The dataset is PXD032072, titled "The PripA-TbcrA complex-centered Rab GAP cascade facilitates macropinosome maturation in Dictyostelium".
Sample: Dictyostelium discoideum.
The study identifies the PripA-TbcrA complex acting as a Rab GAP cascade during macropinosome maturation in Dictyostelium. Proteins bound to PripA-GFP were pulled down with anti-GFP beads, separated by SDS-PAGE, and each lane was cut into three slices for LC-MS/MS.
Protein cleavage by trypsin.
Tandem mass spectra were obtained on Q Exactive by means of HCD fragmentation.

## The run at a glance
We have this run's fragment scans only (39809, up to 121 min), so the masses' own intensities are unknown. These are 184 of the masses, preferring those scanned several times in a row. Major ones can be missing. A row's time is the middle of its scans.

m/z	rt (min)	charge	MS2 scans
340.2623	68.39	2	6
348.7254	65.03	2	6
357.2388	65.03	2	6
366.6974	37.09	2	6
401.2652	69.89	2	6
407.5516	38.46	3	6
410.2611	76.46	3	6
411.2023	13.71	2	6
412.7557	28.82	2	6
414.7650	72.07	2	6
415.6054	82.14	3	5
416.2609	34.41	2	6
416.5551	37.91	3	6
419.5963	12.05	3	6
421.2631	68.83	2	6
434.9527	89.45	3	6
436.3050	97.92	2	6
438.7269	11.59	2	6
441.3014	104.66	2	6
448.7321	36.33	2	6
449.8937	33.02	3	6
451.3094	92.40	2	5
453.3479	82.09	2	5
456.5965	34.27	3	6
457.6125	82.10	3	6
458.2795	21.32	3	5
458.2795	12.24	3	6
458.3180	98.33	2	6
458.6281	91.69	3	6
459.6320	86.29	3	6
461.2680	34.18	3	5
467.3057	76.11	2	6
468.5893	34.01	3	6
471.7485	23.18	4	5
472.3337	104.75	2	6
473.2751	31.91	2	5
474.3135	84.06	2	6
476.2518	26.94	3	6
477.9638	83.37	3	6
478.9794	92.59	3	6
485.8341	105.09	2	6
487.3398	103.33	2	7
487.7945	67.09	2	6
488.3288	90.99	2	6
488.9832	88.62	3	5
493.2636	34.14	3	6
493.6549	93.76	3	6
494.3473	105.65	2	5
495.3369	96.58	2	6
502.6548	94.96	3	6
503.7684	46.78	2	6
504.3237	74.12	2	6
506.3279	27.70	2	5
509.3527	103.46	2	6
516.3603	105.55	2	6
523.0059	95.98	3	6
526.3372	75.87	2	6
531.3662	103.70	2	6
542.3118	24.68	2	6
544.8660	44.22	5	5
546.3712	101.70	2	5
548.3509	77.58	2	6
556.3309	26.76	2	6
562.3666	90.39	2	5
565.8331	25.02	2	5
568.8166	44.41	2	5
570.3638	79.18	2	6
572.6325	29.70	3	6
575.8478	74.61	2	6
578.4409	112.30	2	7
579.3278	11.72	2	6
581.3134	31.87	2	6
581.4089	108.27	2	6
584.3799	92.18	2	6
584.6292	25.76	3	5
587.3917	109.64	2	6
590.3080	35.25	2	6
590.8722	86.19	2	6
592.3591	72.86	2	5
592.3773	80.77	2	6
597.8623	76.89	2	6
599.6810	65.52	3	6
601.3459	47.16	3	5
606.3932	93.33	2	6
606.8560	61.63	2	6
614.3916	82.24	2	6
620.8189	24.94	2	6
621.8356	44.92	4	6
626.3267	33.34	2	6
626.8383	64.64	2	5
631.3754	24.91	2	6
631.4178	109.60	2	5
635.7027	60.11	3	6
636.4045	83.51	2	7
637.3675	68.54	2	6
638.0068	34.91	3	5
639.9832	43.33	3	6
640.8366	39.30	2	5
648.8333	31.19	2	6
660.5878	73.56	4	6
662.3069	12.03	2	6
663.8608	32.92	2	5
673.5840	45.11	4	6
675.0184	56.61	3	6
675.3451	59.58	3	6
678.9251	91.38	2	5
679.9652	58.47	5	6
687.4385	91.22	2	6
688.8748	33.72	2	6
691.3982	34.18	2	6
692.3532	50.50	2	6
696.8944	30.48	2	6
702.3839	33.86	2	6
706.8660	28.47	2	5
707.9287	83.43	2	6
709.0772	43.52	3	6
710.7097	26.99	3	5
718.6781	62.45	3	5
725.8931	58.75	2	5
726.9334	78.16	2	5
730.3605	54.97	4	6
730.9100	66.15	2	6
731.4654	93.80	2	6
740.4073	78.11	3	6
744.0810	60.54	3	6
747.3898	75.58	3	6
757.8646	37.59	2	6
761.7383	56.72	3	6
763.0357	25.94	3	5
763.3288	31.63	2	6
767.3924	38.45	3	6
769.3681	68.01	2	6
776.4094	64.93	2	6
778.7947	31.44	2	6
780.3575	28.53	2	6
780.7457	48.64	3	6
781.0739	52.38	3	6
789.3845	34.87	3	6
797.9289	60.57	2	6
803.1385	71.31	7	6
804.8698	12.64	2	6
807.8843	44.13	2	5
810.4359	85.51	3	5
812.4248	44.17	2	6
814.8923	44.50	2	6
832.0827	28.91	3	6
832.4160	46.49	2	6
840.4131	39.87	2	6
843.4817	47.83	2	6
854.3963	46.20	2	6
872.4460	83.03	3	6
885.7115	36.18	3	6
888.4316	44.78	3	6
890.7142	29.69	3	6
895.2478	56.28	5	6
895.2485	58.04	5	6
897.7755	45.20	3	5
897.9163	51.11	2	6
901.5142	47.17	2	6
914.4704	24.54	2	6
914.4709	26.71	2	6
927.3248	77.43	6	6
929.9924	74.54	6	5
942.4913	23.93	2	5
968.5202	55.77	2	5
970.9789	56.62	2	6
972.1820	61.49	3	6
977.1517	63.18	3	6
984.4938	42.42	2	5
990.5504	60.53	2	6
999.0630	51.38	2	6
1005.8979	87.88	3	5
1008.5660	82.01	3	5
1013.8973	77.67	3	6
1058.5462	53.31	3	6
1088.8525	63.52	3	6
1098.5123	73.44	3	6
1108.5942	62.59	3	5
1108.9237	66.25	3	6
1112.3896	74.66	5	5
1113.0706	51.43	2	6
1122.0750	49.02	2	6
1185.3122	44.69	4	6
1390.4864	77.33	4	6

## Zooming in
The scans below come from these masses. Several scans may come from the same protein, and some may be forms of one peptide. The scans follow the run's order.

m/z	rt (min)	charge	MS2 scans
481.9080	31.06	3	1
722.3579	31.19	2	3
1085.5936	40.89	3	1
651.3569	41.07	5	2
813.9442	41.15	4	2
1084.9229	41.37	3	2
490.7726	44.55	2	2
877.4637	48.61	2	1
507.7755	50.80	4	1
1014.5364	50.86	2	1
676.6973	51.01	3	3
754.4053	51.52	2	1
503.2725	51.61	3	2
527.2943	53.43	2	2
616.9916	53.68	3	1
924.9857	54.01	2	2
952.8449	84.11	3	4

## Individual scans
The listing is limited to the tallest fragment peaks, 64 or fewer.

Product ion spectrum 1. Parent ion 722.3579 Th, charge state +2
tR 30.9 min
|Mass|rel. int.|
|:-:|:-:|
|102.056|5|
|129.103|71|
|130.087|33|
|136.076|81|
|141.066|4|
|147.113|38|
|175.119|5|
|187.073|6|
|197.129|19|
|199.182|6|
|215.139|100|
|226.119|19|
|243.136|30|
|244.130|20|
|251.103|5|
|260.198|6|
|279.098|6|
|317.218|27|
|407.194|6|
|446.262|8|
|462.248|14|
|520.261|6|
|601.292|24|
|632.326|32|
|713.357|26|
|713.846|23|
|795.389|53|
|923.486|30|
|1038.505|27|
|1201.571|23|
Leading candidate: ELYDKYGEEGLK
ID confidence: 99%
Peak identities: y1 (147.113), y2 (260.198), y3 (317.218), y4 (446.262), y6 (632.326), y7 (795.389), y8 (923.486), y8^2 (462.248), y9 (1038.505), y10 (1201.571), y10^2 (601.292), b2 (243.136), y1-H2O (129.103), y1-NH3 (130.087), a1 (102.056), a2 (215.139), precursor-H2O^2 (713.357), precursor-NH3^2 (713.846), GE internal (187.073), DK internal (244.130), YD-CO internal (251.103), YD internal (279.098), YDK internal (407.194), Imm-Y (136.076)

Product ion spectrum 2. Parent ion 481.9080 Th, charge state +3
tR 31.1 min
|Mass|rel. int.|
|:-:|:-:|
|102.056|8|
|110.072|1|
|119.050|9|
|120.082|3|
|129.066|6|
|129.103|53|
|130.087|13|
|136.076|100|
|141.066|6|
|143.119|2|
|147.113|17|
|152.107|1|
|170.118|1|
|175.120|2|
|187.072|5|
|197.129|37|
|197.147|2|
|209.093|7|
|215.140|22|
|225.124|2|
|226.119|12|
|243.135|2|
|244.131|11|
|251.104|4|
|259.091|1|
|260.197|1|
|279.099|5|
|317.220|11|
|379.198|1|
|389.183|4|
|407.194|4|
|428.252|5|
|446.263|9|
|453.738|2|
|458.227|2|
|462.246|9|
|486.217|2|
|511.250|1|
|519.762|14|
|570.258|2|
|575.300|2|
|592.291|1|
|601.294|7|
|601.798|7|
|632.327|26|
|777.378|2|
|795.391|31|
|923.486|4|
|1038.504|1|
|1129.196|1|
Same neutral mass as scan 1, in a different charge state and at about the same time. Recurring here: scan 1's y2, y3, y4, y6, y7, y8, y8^2 and y10^2.
Leading candidate: ELYDKYGEEGLK
ID confidence: 99%
Peak identities: y1 (147.113), y2 (260.197), y3 (317.220), y4 (446.263), y5 (575.300), y6 (632.327), y7 (795.391), y8 (923.486), y8^2 (462.246), y9^2 (519.762), y10^2 (601.294), b2 (243.135), y1-H2O (129.103), y1-NH3 (130.087), y4-H2O (428.252), y7-H2O (777.378), y8-NH3^2 (453.738), y9-NH3^2 (511.250), y10-H2O^2 (592.291), b2-H2O (225.124), a1 (102.056), a2 (215.140), GE internal (187.072), DK internal (244.131), YD-CO internal (251.104), YD internal (279.099), YDK internal (407.194), YDKY internal (570.258), Imm-Y (136.076), y10^2 M+1 (601.798)

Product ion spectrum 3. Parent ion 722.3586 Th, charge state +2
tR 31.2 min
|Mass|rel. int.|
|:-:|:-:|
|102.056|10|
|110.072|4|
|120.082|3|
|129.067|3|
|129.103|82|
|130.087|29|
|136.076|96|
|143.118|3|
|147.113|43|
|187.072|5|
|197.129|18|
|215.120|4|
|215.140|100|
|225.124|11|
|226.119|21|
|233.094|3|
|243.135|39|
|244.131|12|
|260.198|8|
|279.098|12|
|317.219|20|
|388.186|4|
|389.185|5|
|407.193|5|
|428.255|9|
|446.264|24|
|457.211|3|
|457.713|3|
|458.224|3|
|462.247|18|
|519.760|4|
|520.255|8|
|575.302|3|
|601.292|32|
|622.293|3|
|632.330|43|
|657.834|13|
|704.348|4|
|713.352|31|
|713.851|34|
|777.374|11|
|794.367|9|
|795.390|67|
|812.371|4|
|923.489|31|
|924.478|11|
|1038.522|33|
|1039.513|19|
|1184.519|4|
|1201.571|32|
The same neutral mass as scan 2, at another charge and at about the same time. Shared peaks include scan 2's y4, y5, y6, y7, y8, y8^2, y9^2 and y10^2.
Leading candidate: ELYDKYGEEGLK
ID confidence: 99%
Peak identities: y1 (147.113), y2 (260.198), y3 (317.219), y4 (446.264), y5 (575.302), y6 (632.330), y7 (795.390), y8 (923.489), y8^2 (462.247), y9 (1038.522), y9^2 (519.760), y10 (1201.571), y10^2 (601.292), y11^2 (657.834), b2 (243.135), b10 (1184.519), y1-H2O (129.103), y1-NH3 (130.087), y4-H2O (428.255), y7-H2O (777.374), b2-H2O (225.124), b3-H2O (388.186), b6-H2O (794.367), a1 (102.056), a2 (215.140), precursor-H2O^2 (713.352), precursor-NH3^2 (713.851), GE internal (187.072), DK internal (244.131), YD internal (279.098), YDK internal (407.193), Imm-Y (136.076)

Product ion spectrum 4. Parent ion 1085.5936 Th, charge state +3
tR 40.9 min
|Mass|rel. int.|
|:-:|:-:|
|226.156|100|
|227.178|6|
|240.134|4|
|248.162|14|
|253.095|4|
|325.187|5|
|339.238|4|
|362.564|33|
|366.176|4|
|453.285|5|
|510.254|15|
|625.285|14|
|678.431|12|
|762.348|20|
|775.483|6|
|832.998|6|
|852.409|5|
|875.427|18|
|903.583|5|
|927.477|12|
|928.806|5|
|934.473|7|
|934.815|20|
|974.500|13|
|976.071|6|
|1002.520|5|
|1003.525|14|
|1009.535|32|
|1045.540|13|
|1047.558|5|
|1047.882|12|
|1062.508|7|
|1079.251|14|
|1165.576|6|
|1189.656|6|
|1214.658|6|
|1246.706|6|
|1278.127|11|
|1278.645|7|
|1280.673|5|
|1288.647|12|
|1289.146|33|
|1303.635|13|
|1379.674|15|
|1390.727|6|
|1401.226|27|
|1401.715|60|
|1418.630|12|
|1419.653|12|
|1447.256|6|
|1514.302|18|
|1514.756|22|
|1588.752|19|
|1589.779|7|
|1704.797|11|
Leading candidate: ILPKPKPVQKPVSHDGIDEEAVLHDFDTK isolated at M+2
ID confidence: 99%
Peak identities: y2 (248.162), y4 (510.254), y5 (625.285), y6 (762.348), y7 (875.427), y8 (974.500), y9 (1045.540), y11 (1303.635), y12 (1418.630), y14 (1588.752), y19^2 (1062.508), y23^2 (1288.647), y25^2 (1401.226), y27^3 (1009.535), b2 (227.178), b6^2 (339.238), b14^2 (775.483), b15^2 (832.998), b22^2 (1189.656), precursor-NH3^3 (1079.251), PVQ internal (325.187), LHD internal (366.176), KPVQ internal (453.285), PKPVQK internal (678.431), y23^2 M+1 (1289.146)

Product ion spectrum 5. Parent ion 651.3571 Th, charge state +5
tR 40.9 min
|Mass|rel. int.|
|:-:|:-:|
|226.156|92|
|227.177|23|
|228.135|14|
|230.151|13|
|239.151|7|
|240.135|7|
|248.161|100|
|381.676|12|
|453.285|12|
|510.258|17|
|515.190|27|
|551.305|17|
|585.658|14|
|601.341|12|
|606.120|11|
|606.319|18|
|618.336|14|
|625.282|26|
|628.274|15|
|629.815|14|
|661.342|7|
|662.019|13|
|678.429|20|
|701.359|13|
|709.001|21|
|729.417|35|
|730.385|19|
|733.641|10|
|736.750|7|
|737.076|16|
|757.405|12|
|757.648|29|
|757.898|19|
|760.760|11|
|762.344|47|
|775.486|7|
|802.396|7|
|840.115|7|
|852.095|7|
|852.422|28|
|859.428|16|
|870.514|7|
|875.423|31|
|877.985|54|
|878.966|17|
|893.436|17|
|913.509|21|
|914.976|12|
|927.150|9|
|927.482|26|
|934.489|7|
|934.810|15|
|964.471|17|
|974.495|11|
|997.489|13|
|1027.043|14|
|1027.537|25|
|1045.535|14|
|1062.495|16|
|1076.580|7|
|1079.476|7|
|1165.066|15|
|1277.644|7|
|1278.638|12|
Leading candidate: ILPKPKPVQKPVSHDGIDEEAVLHDFDTK
ID confidence: 90%
Peak identities: y2 (248.161), y4 (510.258), y5 (625.282), y6 (762.344), y6^2 (381.676), y7 (875.423), y8 (974.495), y9 (1045.535), y19^2 (1062.495), y23^3 (859.428), y25^3 (934.489), y27^5 (606.120), b2 (227.177), b14^2 (775.486), b20^3 (736.750), y2-H2O (230.151), KPVQ internal (453.285), HDFD internal (515.190), PKPVQK internal (678.429), y27^5 M+1 (606.319)

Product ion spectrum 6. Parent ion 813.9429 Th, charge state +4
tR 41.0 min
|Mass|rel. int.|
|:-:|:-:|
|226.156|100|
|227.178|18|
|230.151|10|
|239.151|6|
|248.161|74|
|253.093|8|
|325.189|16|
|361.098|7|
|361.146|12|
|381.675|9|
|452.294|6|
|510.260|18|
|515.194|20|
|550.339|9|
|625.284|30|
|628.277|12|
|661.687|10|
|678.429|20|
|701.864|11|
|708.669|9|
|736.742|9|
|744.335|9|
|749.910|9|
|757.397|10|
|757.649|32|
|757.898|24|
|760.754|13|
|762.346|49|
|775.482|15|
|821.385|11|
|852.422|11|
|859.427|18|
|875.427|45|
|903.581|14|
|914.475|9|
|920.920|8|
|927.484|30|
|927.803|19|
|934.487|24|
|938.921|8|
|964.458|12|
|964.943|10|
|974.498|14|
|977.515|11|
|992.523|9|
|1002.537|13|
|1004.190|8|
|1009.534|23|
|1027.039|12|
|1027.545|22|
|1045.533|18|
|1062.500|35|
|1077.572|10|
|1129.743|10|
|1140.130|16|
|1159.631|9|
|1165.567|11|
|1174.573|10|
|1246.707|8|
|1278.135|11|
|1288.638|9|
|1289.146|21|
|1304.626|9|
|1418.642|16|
Same neutral mass as scan 5, in a different charge state and at about the same time. The peaks in common include scan 5's y6, y6^2, y7, y8, y9, y19^2, y23^3 and y25^3.
Leading candidate: ILPKPKPVQKPVSHDGIDEEAVLHDFDTK
ID confidence: 99%
Peak identities: y2 (248.161), y4 (510.260), y5 (625.284), y6 (762.346), y6^2 (381.675), y7 (875.427), y8 (974.498), y9 (1045.533), y10 (1174.573), y12 (1418.642), y16^2 (920.920), y19^2 (1062.500), y19^3 (708.669), y23^2 (1288.638), y23^3 (859.427), y25^3 (934.487), y27^3 (1009.534), y27^4 (757.397), b2 (227.178), b10 (1129.743), b14^2 (775.482), b20^3 (736.742), b21^2 (1140.130), b27^3 (1002.537), y2-H2O (230.151), y6-H2O (744.335), PK internal (226.156), HD internal (253.093), PVQ internal (325.189), HDFD internal (515.194), PKPVQ internal (550.339), PKPVQK internal (678.429), y27^4 M+1 (757.649), y27^4 M+2 (757.898), y23^2 M+1 (1289.146)

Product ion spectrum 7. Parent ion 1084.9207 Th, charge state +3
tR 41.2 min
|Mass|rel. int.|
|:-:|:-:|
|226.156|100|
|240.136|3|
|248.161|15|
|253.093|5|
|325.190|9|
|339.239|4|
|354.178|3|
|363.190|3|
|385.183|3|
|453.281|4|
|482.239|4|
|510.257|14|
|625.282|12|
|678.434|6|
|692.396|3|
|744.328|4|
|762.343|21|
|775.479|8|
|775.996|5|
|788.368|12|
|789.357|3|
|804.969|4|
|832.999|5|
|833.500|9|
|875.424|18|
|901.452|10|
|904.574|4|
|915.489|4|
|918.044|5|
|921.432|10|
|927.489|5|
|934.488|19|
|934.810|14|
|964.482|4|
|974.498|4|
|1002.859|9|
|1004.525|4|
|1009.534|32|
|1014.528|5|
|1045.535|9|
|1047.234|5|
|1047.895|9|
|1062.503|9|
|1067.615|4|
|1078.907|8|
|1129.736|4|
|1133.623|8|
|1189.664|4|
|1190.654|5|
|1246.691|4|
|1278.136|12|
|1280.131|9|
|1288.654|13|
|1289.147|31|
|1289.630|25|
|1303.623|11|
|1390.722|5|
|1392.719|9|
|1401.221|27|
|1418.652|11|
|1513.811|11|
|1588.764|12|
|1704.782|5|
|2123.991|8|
The same neutral mass as scan 6, in a different charge state and at about the same time. Recurring here: scan 6's y6, y7, y8, y9, y12, y19^2, y23^2 and y27^3.
Leading candidate: ILPKPKPVQKPVSHDGIDEEAVLHDFDTK
ID confidence: 99%
Peak identities: y2 (248.161), y3 (363.190), y4 (510.257), y5 (625.282), y6 (762.343), y7 (875.424), y8 (974.498), y9 (1045.535), y11 (1303.623), y12 (1418.652), y14 (1588.764), y19 (2123.991), y19^2 (1062.503), y23^2 (1288.654), y25^2 (1401.221), y27^2 (1513.811), y27^3 (1009.534), b6^2 (339.239), b10 (1129.736), b14^2 (775.479), b15^2 (832.999), b17^2 (918.044), b22^2 (1189.664), y6-H2O (744.328), y23-NH3^2 (1280.131), y25-NH3^2 (1392.719), precursor-H2O^3 (1078.907), PVQ internal (325.190), KPVQ internal (453.281), PKPVQK internal (678.434), b15^2 M+1 (833.500), y23^2 M+1 (1289.147)

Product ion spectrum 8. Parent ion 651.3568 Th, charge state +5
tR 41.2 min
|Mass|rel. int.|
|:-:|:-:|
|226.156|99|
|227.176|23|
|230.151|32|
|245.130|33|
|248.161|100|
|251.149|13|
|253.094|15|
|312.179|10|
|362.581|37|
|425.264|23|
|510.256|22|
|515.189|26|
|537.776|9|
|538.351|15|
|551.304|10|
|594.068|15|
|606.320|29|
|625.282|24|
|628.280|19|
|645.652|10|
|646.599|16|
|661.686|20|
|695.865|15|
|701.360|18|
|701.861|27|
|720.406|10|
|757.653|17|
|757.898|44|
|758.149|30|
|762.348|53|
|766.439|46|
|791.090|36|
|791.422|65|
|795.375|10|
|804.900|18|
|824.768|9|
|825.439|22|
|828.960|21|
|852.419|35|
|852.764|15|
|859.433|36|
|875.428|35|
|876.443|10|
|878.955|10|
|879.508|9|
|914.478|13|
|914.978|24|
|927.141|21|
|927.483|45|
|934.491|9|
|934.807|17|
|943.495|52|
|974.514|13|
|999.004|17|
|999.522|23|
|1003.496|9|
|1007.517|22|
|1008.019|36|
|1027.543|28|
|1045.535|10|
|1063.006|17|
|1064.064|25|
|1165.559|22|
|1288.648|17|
Same precursor as scan 5 and at about the same time. Shared peaks include that scan's y2, y4, y5, y6, y7, y9, y23^3 and y25^3.
Leading candidate: ILPKPKPVQKPVSHDGIDEEAVLHDFDTK
ID confidence: 90%
Peak identities: y2 (248.161), y4 (510.256), y5 (625.282), y6 (762.348), y7 (875.428), y9 (1045.535), y23^2 (1288.648), y23^3 (859.433), y25^3 (934.491), b2 (227.176), y2-H2O (230.151), HDFD internal (515.189)

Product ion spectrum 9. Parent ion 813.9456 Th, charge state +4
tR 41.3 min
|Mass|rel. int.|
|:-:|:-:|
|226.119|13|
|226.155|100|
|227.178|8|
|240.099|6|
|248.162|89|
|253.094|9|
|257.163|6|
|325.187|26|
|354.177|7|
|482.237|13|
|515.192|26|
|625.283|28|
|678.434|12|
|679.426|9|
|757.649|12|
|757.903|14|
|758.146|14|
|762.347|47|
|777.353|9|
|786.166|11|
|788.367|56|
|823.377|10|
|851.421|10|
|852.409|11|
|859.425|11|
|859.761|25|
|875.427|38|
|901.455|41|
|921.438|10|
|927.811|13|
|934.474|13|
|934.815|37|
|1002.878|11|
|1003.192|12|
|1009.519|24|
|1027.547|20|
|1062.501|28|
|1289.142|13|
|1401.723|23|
Same neutral mass as scan 5, in a different charge state and at about the same time. Shared peaks include that scan's b2, y2, y5, y6, y7, y19^2, y23^3 and y25^3.
Leading candidate: ILPKPKPVQKPVSHDGIDEEAVLHDFDTK
ID confidence: 90%
Peak identities: y2 (248.162), y5 (625.283), y6 (762.347), y7 (875.427), y19^2 (1062.501), y23^3 (859.425), y25^3 (934.474), y27^3 (1009.519), b2 (227.178), PVQ internal (325.187), HDFD internal (515.192), PKPVQK internal (678.434), y23^3 M+1 (859.761), y25^3 M+1 (934.815)

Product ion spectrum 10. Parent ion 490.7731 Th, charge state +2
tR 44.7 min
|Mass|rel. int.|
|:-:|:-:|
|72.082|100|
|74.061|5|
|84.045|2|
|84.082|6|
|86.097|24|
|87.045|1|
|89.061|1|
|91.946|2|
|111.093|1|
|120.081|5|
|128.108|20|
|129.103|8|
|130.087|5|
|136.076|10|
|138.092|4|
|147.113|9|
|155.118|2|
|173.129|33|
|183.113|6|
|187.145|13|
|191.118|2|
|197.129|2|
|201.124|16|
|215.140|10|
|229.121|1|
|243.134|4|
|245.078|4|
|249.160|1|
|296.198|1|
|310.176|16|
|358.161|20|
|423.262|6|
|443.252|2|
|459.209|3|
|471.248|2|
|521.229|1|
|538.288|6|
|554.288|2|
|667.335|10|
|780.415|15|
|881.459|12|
Leading candidate: VTLEDLYK
ID confidence: 99%
Peak identities: y1 (147.113), y2 (310.176), y3 (423.262), y4 (538.288), y5 (667.335), y6 (780.415), y7 (881.459), b2 (201.124), b4 (443.252), y1-H2O (129.103), y1-NH3 (130.087), b2-H2O (183.113), b3-H2O (296.198), a2 (173.129), TL-CO internal (187.145), TL-H2O internal (197.129), TL internal (215.140), DL internal (229.121), LE internal (243.134), ED internal (245.078), LED internal (358.161), TLED internal (459.209), LEDL internal (471.248), EDLY internal (521.229), Imm-V (72.082), Imm-T (74.061), Imm-E-H2O (84.045), Imm-K-NH3 (84.082), Imm-L/I (86.097), Imm-Y (136.076)

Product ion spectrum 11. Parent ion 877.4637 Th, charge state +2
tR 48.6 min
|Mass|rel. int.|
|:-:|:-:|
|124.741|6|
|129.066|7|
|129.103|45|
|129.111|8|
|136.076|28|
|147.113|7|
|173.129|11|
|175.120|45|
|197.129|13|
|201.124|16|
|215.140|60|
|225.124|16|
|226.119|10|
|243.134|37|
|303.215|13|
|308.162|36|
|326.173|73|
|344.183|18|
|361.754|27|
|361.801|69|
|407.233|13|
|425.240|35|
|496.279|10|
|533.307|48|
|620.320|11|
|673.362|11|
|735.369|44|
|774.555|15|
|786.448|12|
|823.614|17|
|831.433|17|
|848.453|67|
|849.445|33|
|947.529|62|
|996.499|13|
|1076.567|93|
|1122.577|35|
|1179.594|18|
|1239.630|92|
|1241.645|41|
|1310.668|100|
Leading candidate: ELTVAYEVLSDTEKR isolated at M+1
ID confidence: 99%
Peak identities: y1 (175.120), y2 (303.215), y4 (533.307), y6 (735.369), y7 (848.453), y8 (947.529), y9 (1076.567), y10 (1239.630), y10^2 (620.320), y11 (1310.668), b2 (243.134), b3 (344.183), y7-NH3 (831.433), b2-H2O (225.124), b3-H2O (326.173), b4-H2O (425.240), b5-H2O (496.279), a2 (215.140), TV-CO internal (173.129), TV internal (201.124), Imm-Y (136.076)

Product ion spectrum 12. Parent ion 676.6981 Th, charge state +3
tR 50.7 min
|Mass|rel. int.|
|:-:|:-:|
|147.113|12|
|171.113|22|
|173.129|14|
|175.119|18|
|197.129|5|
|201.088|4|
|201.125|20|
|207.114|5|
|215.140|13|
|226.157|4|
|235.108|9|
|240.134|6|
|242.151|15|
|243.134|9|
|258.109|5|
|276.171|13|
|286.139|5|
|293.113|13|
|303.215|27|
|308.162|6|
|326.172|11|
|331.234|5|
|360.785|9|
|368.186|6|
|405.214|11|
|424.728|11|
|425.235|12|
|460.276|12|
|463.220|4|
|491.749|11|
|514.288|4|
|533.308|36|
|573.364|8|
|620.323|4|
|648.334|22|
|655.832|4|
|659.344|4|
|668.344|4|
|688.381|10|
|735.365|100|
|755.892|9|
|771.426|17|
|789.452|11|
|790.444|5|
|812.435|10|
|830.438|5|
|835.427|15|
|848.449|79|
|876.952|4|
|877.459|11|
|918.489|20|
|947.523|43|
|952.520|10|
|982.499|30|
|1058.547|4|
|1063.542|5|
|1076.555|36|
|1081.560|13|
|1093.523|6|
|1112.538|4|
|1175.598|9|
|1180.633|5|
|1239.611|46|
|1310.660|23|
Leading candidate: FKELTVAYEVLSDTEKR
ID confidence: 99%
Peak identities: y1 (175.119), y2 (303.215), y4 (533.308), y5 (648.334), y6 (735.365), y6^2 (368.186), y7 (848.449), y7^2 (424.728), y8 (947.523), y9 (1076.555), y11 (1310.660), y11^2 (655.832), y13^2 (755.892), y14^2 (812.435), y15^2 (876.952), b2 (276.171), b3 (405.214), b7 (789.452), b8 (952.520), b9 (1081.560), b10 (1180.633), y7-H2O (830.438), y9-H2O (1058.547), b9-H2O (1063.542), VA internal (171.113), TV-CO internal (173.129), LT-H2O internal (197.129), TV internal (201.125), AY-CO internal (207.114), LT internal (215.140), AY internal (235.108), EL internal (243.134), YE internal (293.113), VAYE internal (463.220)

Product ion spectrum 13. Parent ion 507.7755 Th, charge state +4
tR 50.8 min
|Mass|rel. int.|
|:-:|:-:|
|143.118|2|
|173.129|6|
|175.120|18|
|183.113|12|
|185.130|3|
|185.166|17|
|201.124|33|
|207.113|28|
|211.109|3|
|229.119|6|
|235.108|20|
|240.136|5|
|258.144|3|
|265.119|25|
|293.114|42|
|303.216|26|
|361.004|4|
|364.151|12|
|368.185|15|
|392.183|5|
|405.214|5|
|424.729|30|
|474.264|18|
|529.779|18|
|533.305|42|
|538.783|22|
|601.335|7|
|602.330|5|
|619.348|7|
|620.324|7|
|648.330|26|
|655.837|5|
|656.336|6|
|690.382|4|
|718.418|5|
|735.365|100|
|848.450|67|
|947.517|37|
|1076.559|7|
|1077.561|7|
Same neutral mass as scan 12, in a different charge state and at about the same time. The peaks in common include scan 12's y5, y6, y6^2, y7, y7^2, y8, y9 and y11^2.
Leading candidate: FKELTVAYEVLSDTEKR
ID confidence: 99%
Peak identities: y1 (175.120), y2 (303.216), y4 (533.305), y5 (648.330), y6 (735.365), y6^2 (368.185), y7 (848.450), y7^2 (424.729), y8 (947.517), y8^2 (474.264), y9 (1076.559), y9^2 (538.783), y10^2 (620.324), y11^2 (655.837), b3 (405.214), b5 (619.348), b6 (718.418), y9-H2O^2 (529.779), b5-H2O (601.335), b5-NH3 (602.330), TV-CO internal (173.129), TV-H2O internal (183.113), TV internal (201.124), AY-CO internal (207.113), EV-H2O internal (211.109), EV internal (229.119), AY internal (235.108), KE-H2O internal (240.136), KE internal (258.144), YE-CO internal (265.119), YE internal (293.114), AYE internal (364.151), YEV internal (392.183), y11^2 M+1 (656.336), y9 M+1 (1077.561)

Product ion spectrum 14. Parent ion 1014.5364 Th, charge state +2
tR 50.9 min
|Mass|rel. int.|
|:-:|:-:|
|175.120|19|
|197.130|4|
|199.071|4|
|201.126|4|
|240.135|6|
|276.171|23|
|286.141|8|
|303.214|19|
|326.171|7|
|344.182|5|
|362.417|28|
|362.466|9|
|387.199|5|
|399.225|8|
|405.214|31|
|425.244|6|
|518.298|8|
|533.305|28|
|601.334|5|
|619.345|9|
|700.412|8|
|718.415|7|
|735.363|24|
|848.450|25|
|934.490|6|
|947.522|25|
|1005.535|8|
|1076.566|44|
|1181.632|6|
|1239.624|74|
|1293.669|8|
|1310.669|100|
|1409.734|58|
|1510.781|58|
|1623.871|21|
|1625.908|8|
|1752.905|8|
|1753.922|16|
The same neutral mass as scan 12, at another charge and at about the same time. Recurring here: that scan's y1, y2, y4, y6, y7, y8, y9 and y11.
Leading candidate: FKELTVAYEVLSDTEKR
ID confidence: 90%
Peak identities: y1 (175.120), y2 (303.214), y4 (533.305), y6 (735.363), y7 (848.450), y8 (947.522), y9 (1076.566), y10 (1239.624), y11 (1310.669), y12 (1409.734), y13 (1510.781), y14 (1623.871), y15 (1752.905), b2 (276.171), b3 (405.214), b4 (518.298), b5 (619.345), b6 (718.415), b3-H2O (387.199), b5-H2O (601.334), b6-H2O (700.412), precursor-H2O^2 (1005.535), TV internal (201.126), ELT-H2O internal (326.171), ELT internal (344.182), y15 M+1 (1753.922)

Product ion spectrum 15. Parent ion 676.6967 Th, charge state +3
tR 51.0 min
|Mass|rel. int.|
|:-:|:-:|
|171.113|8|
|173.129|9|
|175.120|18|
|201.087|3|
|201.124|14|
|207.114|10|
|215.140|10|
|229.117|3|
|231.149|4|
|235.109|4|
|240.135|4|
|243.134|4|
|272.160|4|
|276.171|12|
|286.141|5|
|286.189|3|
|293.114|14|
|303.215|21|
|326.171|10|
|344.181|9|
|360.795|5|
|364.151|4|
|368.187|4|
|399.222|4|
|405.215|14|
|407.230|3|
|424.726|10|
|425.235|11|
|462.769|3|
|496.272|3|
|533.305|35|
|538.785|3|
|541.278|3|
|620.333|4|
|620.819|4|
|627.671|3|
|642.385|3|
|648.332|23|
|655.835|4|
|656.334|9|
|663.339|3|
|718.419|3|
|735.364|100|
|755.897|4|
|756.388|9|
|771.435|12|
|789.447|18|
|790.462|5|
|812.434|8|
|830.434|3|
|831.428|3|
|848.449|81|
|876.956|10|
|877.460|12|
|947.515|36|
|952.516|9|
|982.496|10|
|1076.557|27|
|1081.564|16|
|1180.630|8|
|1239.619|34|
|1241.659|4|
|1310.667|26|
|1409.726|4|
Same precursor as scan 12 and at about the same time. Recurring here: scan 12's y7^2, y8, y9, y11, y11^2, y13^2, y14^2 and y15^2.
Leading candidate: FKELTVAYEVLSDTEKR
ID confidence: 99%
Peak identities: y1 (175.120), y2 (303.215), y4 (533.305), y5 (648.332), y6 (735.364), y6^2 (368.187), y7 (848.449), y7^2 (424.726), y8 (947.515), y9 (1076.557), y9^2 (538.785), y10 (1239.619), y11 (1310.667), y11^2 (655.835), y12 (1409.726), y13^2 (755.897), y14^2 (812.434), y15^2 (876.956), y16^3 (627.671), b2 (276.171), b3 (405.215), b6 (718.419), b7 (789.447), b8 (952.516), b9 (1081.564), b9^2 (541.278), b10 (1180.630), y2-NH3 (286.189), y7-H2O (830.434), y7-NH3 (831.428), b7-H2O (771.435), VA internal (171.113), TV-CO internal (173.129), TV internal (201.124), AY-CO internal (207.114), LT internal (215.140), EV internal (229.117), AY internal (235.109), EL internal (243.134), TVA internal (272.160), YE internal (293.114), ELT-H2O internal (326.171), ELT internal (344.181), AYE internal (364.151), y15^2 M+1 (877.460)

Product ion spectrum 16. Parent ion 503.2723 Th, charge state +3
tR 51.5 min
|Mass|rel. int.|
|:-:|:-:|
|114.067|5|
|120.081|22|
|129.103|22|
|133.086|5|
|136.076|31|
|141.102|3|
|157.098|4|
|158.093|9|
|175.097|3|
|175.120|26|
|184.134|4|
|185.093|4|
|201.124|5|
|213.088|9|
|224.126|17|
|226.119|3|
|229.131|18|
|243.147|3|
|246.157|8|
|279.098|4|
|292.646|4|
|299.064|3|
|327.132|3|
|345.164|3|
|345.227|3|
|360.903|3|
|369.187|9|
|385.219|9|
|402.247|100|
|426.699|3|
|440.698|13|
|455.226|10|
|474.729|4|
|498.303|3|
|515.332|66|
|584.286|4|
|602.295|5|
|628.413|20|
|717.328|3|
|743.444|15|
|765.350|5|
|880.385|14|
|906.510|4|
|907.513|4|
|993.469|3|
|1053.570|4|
Leading candidate: PDNKFYDILGVAR
ID confidence: 99%
Peak identities: y1 (175.120), y2 (246.157), y3 (345.227), y4 (402.247), y5 (515.332), y6 (628.413), y7 (743.444), y8 (906.510), y9 (1053.570), b2 (213.088), b3 (327.132), b4 (455.226), b5 (602.295), b6 (765.350), b7 (880.385), b7^2 (440.698), b8 (993.469), y1-NH3 (158.093), y2-NH3 (229.131), y4-NH3 (385.219), y5-NH3 (498.303), b5-H2O (584.286), b5-H2O^2 (292.646), a2 (185.093), GV-CO internal (129.103), GV internal (157.098), NK internal (243.147), YD internal (279.098), Imm-F (120.081), Imm-Y (136.076), y8 M+1 (907.513)

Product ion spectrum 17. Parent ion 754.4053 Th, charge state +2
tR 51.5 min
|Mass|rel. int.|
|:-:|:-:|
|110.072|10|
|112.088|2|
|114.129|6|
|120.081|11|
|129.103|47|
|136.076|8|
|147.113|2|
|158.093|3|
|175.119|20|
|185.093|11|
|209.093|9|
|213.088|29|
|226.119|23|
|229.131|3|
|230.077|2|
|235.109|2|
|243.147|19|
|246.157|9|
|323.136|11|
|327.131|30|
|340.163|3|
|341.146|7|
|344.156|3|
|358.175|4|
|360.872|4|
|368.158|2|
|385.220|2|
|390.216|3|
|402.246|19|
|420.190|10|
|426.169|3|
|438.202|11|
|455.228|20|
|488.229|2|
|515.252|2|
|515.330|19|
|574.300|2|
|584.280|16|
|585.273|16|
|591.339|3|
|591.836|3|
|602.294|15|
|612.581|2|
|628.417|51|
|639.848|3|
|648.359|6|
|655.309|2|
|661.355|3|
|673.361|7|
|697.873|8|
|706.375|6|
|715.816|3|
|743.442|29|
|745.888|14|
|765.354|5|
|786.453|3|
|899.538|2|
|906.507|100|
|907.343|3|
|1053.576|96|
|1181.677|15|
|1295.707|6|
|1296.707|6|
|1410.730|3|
The same neutral mass as scan 16, at another charge and at about the same time. Recurring here: scan 16's y1, y2, y4, y5, y6, y7, y8 and y9.
Leading candidate: PDNKFYDILGVAR
ID confidence: 99%
Peak identities: y1 (175.119), y2 (246.157), y4 (402.246), y5 (515.330), y6 (628.417), y7 (743.442), y8 (906.507), y9 (1053.576), y10 (1181.677), y10^2 (591.339), y11 (1295.707), y11^2 (648.359), y12 (1410.730), b2 (213.088), b3 (327.131), b4 (455.228), b5 (602.294), b6 (765.354), y1-NH3 (158.093), y2-NH3 (229.131), y4-NH3 (385.220), y11-NH3^2 (639.848), b4-NH3 (438.202), b5-H2O (584.280), b5-NH3 (585.273), b8-H2O^2 (488.229), a2 (185.093), a5 (574.300), precursor-NH3^2 (745.888), DN internal (230.077), NK internal (243.147), DNK internal (358.175), NKF internal (390.216), FYD internal (426.169), Imm-R-NH3 (112.088), Imm-F (120.081), Imm-Y (136.076), y10^2 M+1 (591.836), y11 M+1 (1296.707)

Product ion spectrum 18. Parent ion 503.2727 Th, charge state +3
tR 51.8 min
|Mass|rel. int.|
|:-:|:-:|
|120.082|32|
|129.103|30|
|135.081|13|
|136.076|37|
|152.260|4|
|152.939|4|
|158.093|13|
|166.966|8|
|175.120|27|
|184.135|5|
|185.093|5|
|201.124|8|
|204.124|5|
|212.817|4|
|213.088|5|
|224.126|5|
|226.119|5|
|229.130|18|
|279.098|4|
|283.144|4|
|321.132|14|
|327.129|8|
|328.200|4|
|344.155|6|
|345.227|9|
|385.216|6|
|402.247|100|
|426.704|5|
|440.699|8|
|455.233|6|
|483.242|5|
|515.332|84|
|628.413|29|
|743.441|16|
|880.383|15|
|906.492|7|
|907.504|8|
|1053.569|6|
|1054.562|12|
The same neutral mass as scan 17, at another charge and at about the same time. Shared peaks include scan 17's b4, y1, y4, y5, y6, y7, y8 and y9.
Leading candidate: PDNKFYDILGVAR
ID confidence: 99%
Peak identities: y1 (175.120), y3 (345.227), y4 (402.247), y5 (515.332), y6 (628.413), y7 (743.441), y8 (906.492), y9 (1053.569), b2 (213.088), b3 (327.129), b4 (455.233), b7 (880.383), b7^2 (440.699), y1-NH3 (158.093), y2-NH3 (229.130), y3-NH3 (328.200), y4-NH3 (385.216), a2 (185.093), YD internal (279.098), Imm-F (120.082), Imm-Y (136.076)

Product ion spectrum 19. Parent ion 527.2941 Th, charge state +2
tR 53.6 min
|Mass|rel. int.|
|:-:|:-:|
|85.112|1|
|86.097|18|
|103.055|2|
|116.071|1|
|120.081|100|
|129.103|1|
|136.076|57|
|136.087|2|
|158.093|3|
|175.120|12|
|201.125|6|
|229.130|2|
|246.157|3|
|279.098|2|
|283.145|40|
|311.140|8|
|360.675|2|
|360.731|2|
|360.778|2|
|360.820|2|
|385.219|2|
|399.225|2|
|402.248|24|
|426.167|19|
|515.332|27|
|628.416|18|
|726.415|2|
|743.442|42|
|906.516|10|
Compared with scan 16, this peptide measures about 454.22 Da lighter. The peaks in common include scan 16's y1, y2, y4, y5, y6, y7 and y8. Shifted by that mass: that scan's b7 to 426.167 (b3 here).
Leading candidate: FYDILGVAR
ID confidence: 99%
Peak identities: y1 (175.120), y2 (246.157), y4 (402.248), y5 (515.332), y6 (628.416), y7 (743.442), y8 (906.516), b2 (311.140), b3 (426.167), y1-NH3 (158.093), y2-NH3 (229.130), y4-NH3 (385.219), y7-NH3 (726.415), a2 (283.145), YD internal (279.098), DILG internal (399.225), Imm-L/I (86.097), Imm-F (120.081), Imm-Y (136.076)

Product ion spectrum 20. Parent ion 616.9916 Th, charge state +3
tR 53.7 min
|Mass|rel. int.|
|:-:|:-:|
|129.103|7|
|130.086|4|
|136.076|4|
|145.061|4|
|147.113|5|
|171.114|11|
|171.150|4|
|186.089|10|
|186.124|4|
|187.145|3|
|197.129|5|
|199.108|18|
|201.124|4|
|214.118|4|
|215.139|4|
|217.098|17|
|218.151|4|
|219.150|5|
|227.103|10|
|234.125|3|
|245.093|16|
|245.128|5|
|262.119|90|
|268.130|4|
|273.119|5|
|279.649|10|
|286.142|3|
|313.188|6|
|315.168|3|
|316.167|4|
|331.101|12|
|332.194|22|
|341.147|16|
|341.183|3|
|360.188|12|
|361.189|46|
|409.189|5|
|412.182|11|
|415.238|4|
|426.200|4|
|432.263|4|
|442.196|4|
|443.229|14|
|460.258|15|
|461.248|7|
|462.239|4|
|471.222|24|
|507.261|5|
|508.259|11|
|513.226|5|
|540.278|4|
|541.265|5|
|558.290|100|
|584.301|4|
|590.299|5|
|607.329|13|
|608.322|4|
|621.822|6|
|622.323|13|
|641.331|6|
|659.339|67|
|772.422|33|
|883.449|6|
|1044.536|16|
Leading candidate: FNVVFPTSGQITPENAK
ID confidence: 99%
Peak identities: y1 (147.113), y2 (218.151), y3 (332.194), y5 (558.290), y5^2 (279.649), y6 (659.339), y7 (772.422), y10 (1044.536), y12^2 (621.822), b2 (262.119), b3 (361.189), b4 (460.258), b5 (607.329), y1-H2O (129.103), y1-NH3 (130.086), y2-NH3 (201.124), y3-NH3 (315.168), y5-H2O (540.278), y5-NH3 (541.265), y6-H2O (641.331), y8-NH3 (883.449), b2-NH3 (245.093), b4-NH3 (443.229), b5-NH3 (590.299), a2 (234.125), a4 (432.263), SG internal (145.061), PT-CO internal (171.114), GQ internal (186.089), NV-CO internal (186.124), IT-CO internal (187.145), IT-H2O internal (197.129), PT internal (199.108), NV internal (214.118), IT internal (215.139), PE internal (227.103), FP internal (245.128), PTS-H2O internal (268.130), SGQ internal (273.119), PTS internal (286.142), NVV internal (313.188), PEN internal (341.147), PENA internal (412.182), TPEN internal (442.196), PTSGQ internal (471.222)

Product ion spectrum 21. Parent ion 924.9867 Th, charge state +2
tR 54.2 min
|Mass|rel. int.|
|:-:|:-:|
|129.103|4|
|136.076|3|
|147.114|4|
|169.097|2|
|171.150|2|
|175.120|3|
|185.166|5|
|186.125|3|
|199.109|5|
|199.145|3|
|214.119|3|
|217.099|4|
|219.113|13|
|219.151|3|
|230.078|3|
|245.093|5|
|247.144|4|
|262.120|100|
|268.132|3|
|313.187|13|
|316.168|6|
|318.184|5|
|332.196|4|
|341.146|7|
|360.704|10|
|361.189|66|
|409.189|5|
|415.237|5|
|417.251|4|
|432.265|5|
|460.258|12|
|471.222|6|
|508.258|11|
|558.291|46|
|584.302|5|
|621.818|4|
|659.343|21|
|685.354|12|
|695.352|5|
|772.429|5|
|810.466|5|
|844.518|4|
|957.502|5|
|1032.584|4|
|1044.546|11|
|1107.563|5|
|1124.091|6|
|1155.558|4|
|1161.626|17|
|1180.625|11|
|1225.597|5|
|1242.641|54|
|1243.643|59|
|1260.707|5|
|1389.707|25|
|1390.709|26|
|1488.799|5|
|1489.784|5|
The same neutral mass as scan 20, at another charge and at about the same time. Shared peaks include that scan's b4, y1, y3, y5, y6, y7, y10 and y12^2.
Leading candidate: FNVVFPTSGQITPENAK
ID confidence: 99%
Peak identities: y1 (147.114), y3 (332.196), y5 (558.291), y6 (659.343), y7 (772.429), y9 (957.502), y10 (1044.546), y12 (1242.641), y12^2 (621.818), y13 (1389.707), y13^2 (695.352), b2 (262.120), b3 (361.189), b4 (460.258), y1-H2O (129.103), y12-NH3 (1225.597), b2-NH3 (245.093), a4 (432.265), VV-CO internal (171.150), NV-CO internal (186.125), PT internal (199.109), VV internal (199.145), NV internal (214.119), VF-CO internal (219.151), VF internal (247.144), NVV internal (313.187), PEN internal (341.146), PTSGQ internal (471.222), y12 M+1 (1243.643), y13 M+1 (1390.709)

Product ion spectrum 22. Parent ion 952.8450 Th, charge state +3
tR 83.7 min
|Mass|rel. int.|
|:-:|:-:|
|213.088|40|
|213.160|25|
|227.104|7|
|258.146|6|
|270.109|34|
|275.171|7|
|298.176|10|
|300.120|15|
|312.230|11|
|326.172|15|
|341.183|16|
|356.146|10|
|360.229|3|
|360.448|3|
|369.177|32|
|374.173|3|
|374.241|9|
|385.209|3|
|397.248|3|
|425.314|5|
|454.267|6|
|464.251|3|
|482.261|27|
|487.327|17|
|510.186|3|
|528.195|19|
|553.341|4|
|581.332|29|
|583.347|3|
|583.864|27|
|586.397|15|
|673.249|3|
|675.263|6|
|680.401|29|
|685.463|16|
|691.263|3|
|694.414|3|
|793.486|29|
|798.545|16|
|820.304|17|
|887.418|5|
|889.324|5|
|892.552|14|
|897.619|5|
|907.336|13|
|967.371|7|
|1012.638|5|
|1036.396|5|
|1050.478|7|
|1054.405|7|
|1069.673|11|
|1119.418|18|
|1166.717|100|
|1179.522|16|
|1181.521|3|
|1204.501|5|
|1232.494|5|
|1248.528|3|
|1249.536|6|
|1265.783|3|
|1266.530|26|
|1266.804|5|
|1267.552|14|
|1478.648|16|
Leading candidate: IVFPEEGDYESPDIVPGDVIVVLVQK
ID confidence: 99%
Peak identities: y2 (275.171), y3 (374.241), y4 (487.327), y5 (586.397), y6 (685.463), y7 (798.545), y8 (897.619), y9 (1012.638), y10 (1069.673), y11 (1166.717), y11^2 (583.864), y12 (1265.783), b2 (213.160), b3 (360.229), b8 (887.418), b9 (1050.478), b10 (1179.522), b13 (1478.648), y2-NH3 (258.146), b11-H2O (1248.528), PD internal (213.088), PE internal (227.104), PGD internal (270.109), SPD internal (300.120), VIV internal (312.230), PDI internal (326.172), PEE internal (356.146), VPGD internal (369.177), FPE internal (374.173), GDVI internal (385.209), IVVL internal (425.314), PGDVI internal (482.261), PEEGD internal (528.195), PGDVIV internal (581.332), PEEGDY internal (691.263)

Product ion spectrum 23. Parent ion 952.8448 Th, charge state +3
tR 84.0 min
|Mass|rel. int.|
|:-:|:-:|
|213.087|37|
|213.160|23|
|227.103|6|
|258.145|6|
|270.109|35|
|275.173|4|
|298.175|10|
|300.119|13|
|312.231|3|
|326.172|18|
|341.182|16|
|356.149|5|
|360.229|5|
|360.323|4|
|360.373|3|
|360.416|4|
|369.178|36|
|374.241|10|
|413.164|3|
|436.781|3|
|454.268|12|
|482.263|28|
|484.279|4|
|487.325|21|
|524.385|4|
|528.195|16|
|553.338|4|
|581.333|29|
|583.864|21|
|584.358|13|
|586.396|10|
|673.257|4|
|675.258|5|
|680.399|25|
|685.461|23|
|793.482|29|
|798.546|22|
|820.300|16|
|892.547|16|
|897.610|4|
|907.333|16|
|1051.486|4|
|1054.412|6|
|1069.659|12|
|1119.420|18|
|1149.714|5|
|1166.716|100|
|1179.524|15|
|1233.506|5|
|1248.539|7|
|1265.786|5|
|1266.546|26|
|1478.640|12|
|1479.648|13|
The same precursor as scan 22 and at about the same time. Recurring here: scan 22's y5, y6, y7, y8, y10, y11, y11^2 and y12.
Leading candidate: IVFPEEGDYESPDIVPGDVIVVLVQK
ID confidence: 99%
Peak identities: y2 (275.173), y3 (374.241), y4 (487.325), y5 (586.396), y6 (685.461), y7 (798.546), y8 (897.610), y10 (1069.659), y11 (1166.716), y11^2 (583.864), y12 (1265.786), b2 (213.160), b3 (360.229), b10 (1179.524), b11 (1266.546), b13 (1478.640), y2-NH3 (258.145), b11-H2O (1248.539), PD internal (213.087), PE internal (227.103), PGD internal (270.109), SPD internal (300.119), VIV internal (312.231), PDI internal (326.172), PEE internal (356.149), VPGD internal (369.178), PGDVI internal (482.263), PEEGD internal (528.195), PGDVIV internal (581.333), b13 M+1 (1479.648)

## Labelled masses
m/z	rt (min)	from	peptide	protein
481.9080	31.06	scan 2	ELYDKYGEEGLK	ddj1
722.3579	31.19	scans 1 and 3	ELYDKYGEEGLK	ddj1
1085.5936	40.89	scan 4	ILPKPKPVQKPVSHDGIDEEAVLHDFDTK isolated at M+2	ddj1
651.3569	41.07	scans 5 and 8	ILPKPKPVQKPVSHDGIDEEAVLHDFDTK	ddj1
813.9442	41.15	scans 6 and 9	ILPKPKPVQKPVSHDGIDEEAVLHDFDTK	ddj1
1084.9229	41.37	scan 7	ILPKPKPVQKPVSHDGIDEEAVLHDFDTK	ddj1
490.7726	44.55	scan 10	VTLEDLYK	ddj1
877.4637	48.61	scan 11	ELTVAYEVLSDTEKR isolated at M+1	ddj1
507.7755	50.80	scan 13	FKELTVAYEVLSDTEKR	ddj1
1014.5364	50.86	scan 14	FKELTVAYEVLSDTEKR	ddj1
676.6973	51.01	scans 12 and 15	FKELTVAYEVLSDTEKR	ddj1
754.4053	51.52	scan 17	PDNKFYDILGVAR	ddj1
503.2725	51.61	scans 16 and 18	PDNKFYDILGVAR	ddj1
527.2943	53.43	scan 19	FYDILGVAR	ddj1
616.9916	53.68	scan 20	FNVVFPTSGQITPENAK	ddj1
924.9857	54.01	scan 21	FNVVFPTSGQITPENAK	ddj1
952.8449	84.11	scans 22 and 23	IVFPEEGDYESPDIVPGDVIVVLVQK	ddj1

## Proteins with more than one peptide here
- Scans 1, 2, 3, 4, 5, 6, 7, 8, 9, 10, 11, 12, 13, 14, 15, 16, 17, 18, 19, 20, 21, 22 and 23: 9 peptides of Heat shock protein (ddj1, Q54VQ1). These scans cover residues 2-14, 46-74, 119-126, 229-254, 332-348 and 353-381 of its 411 residues.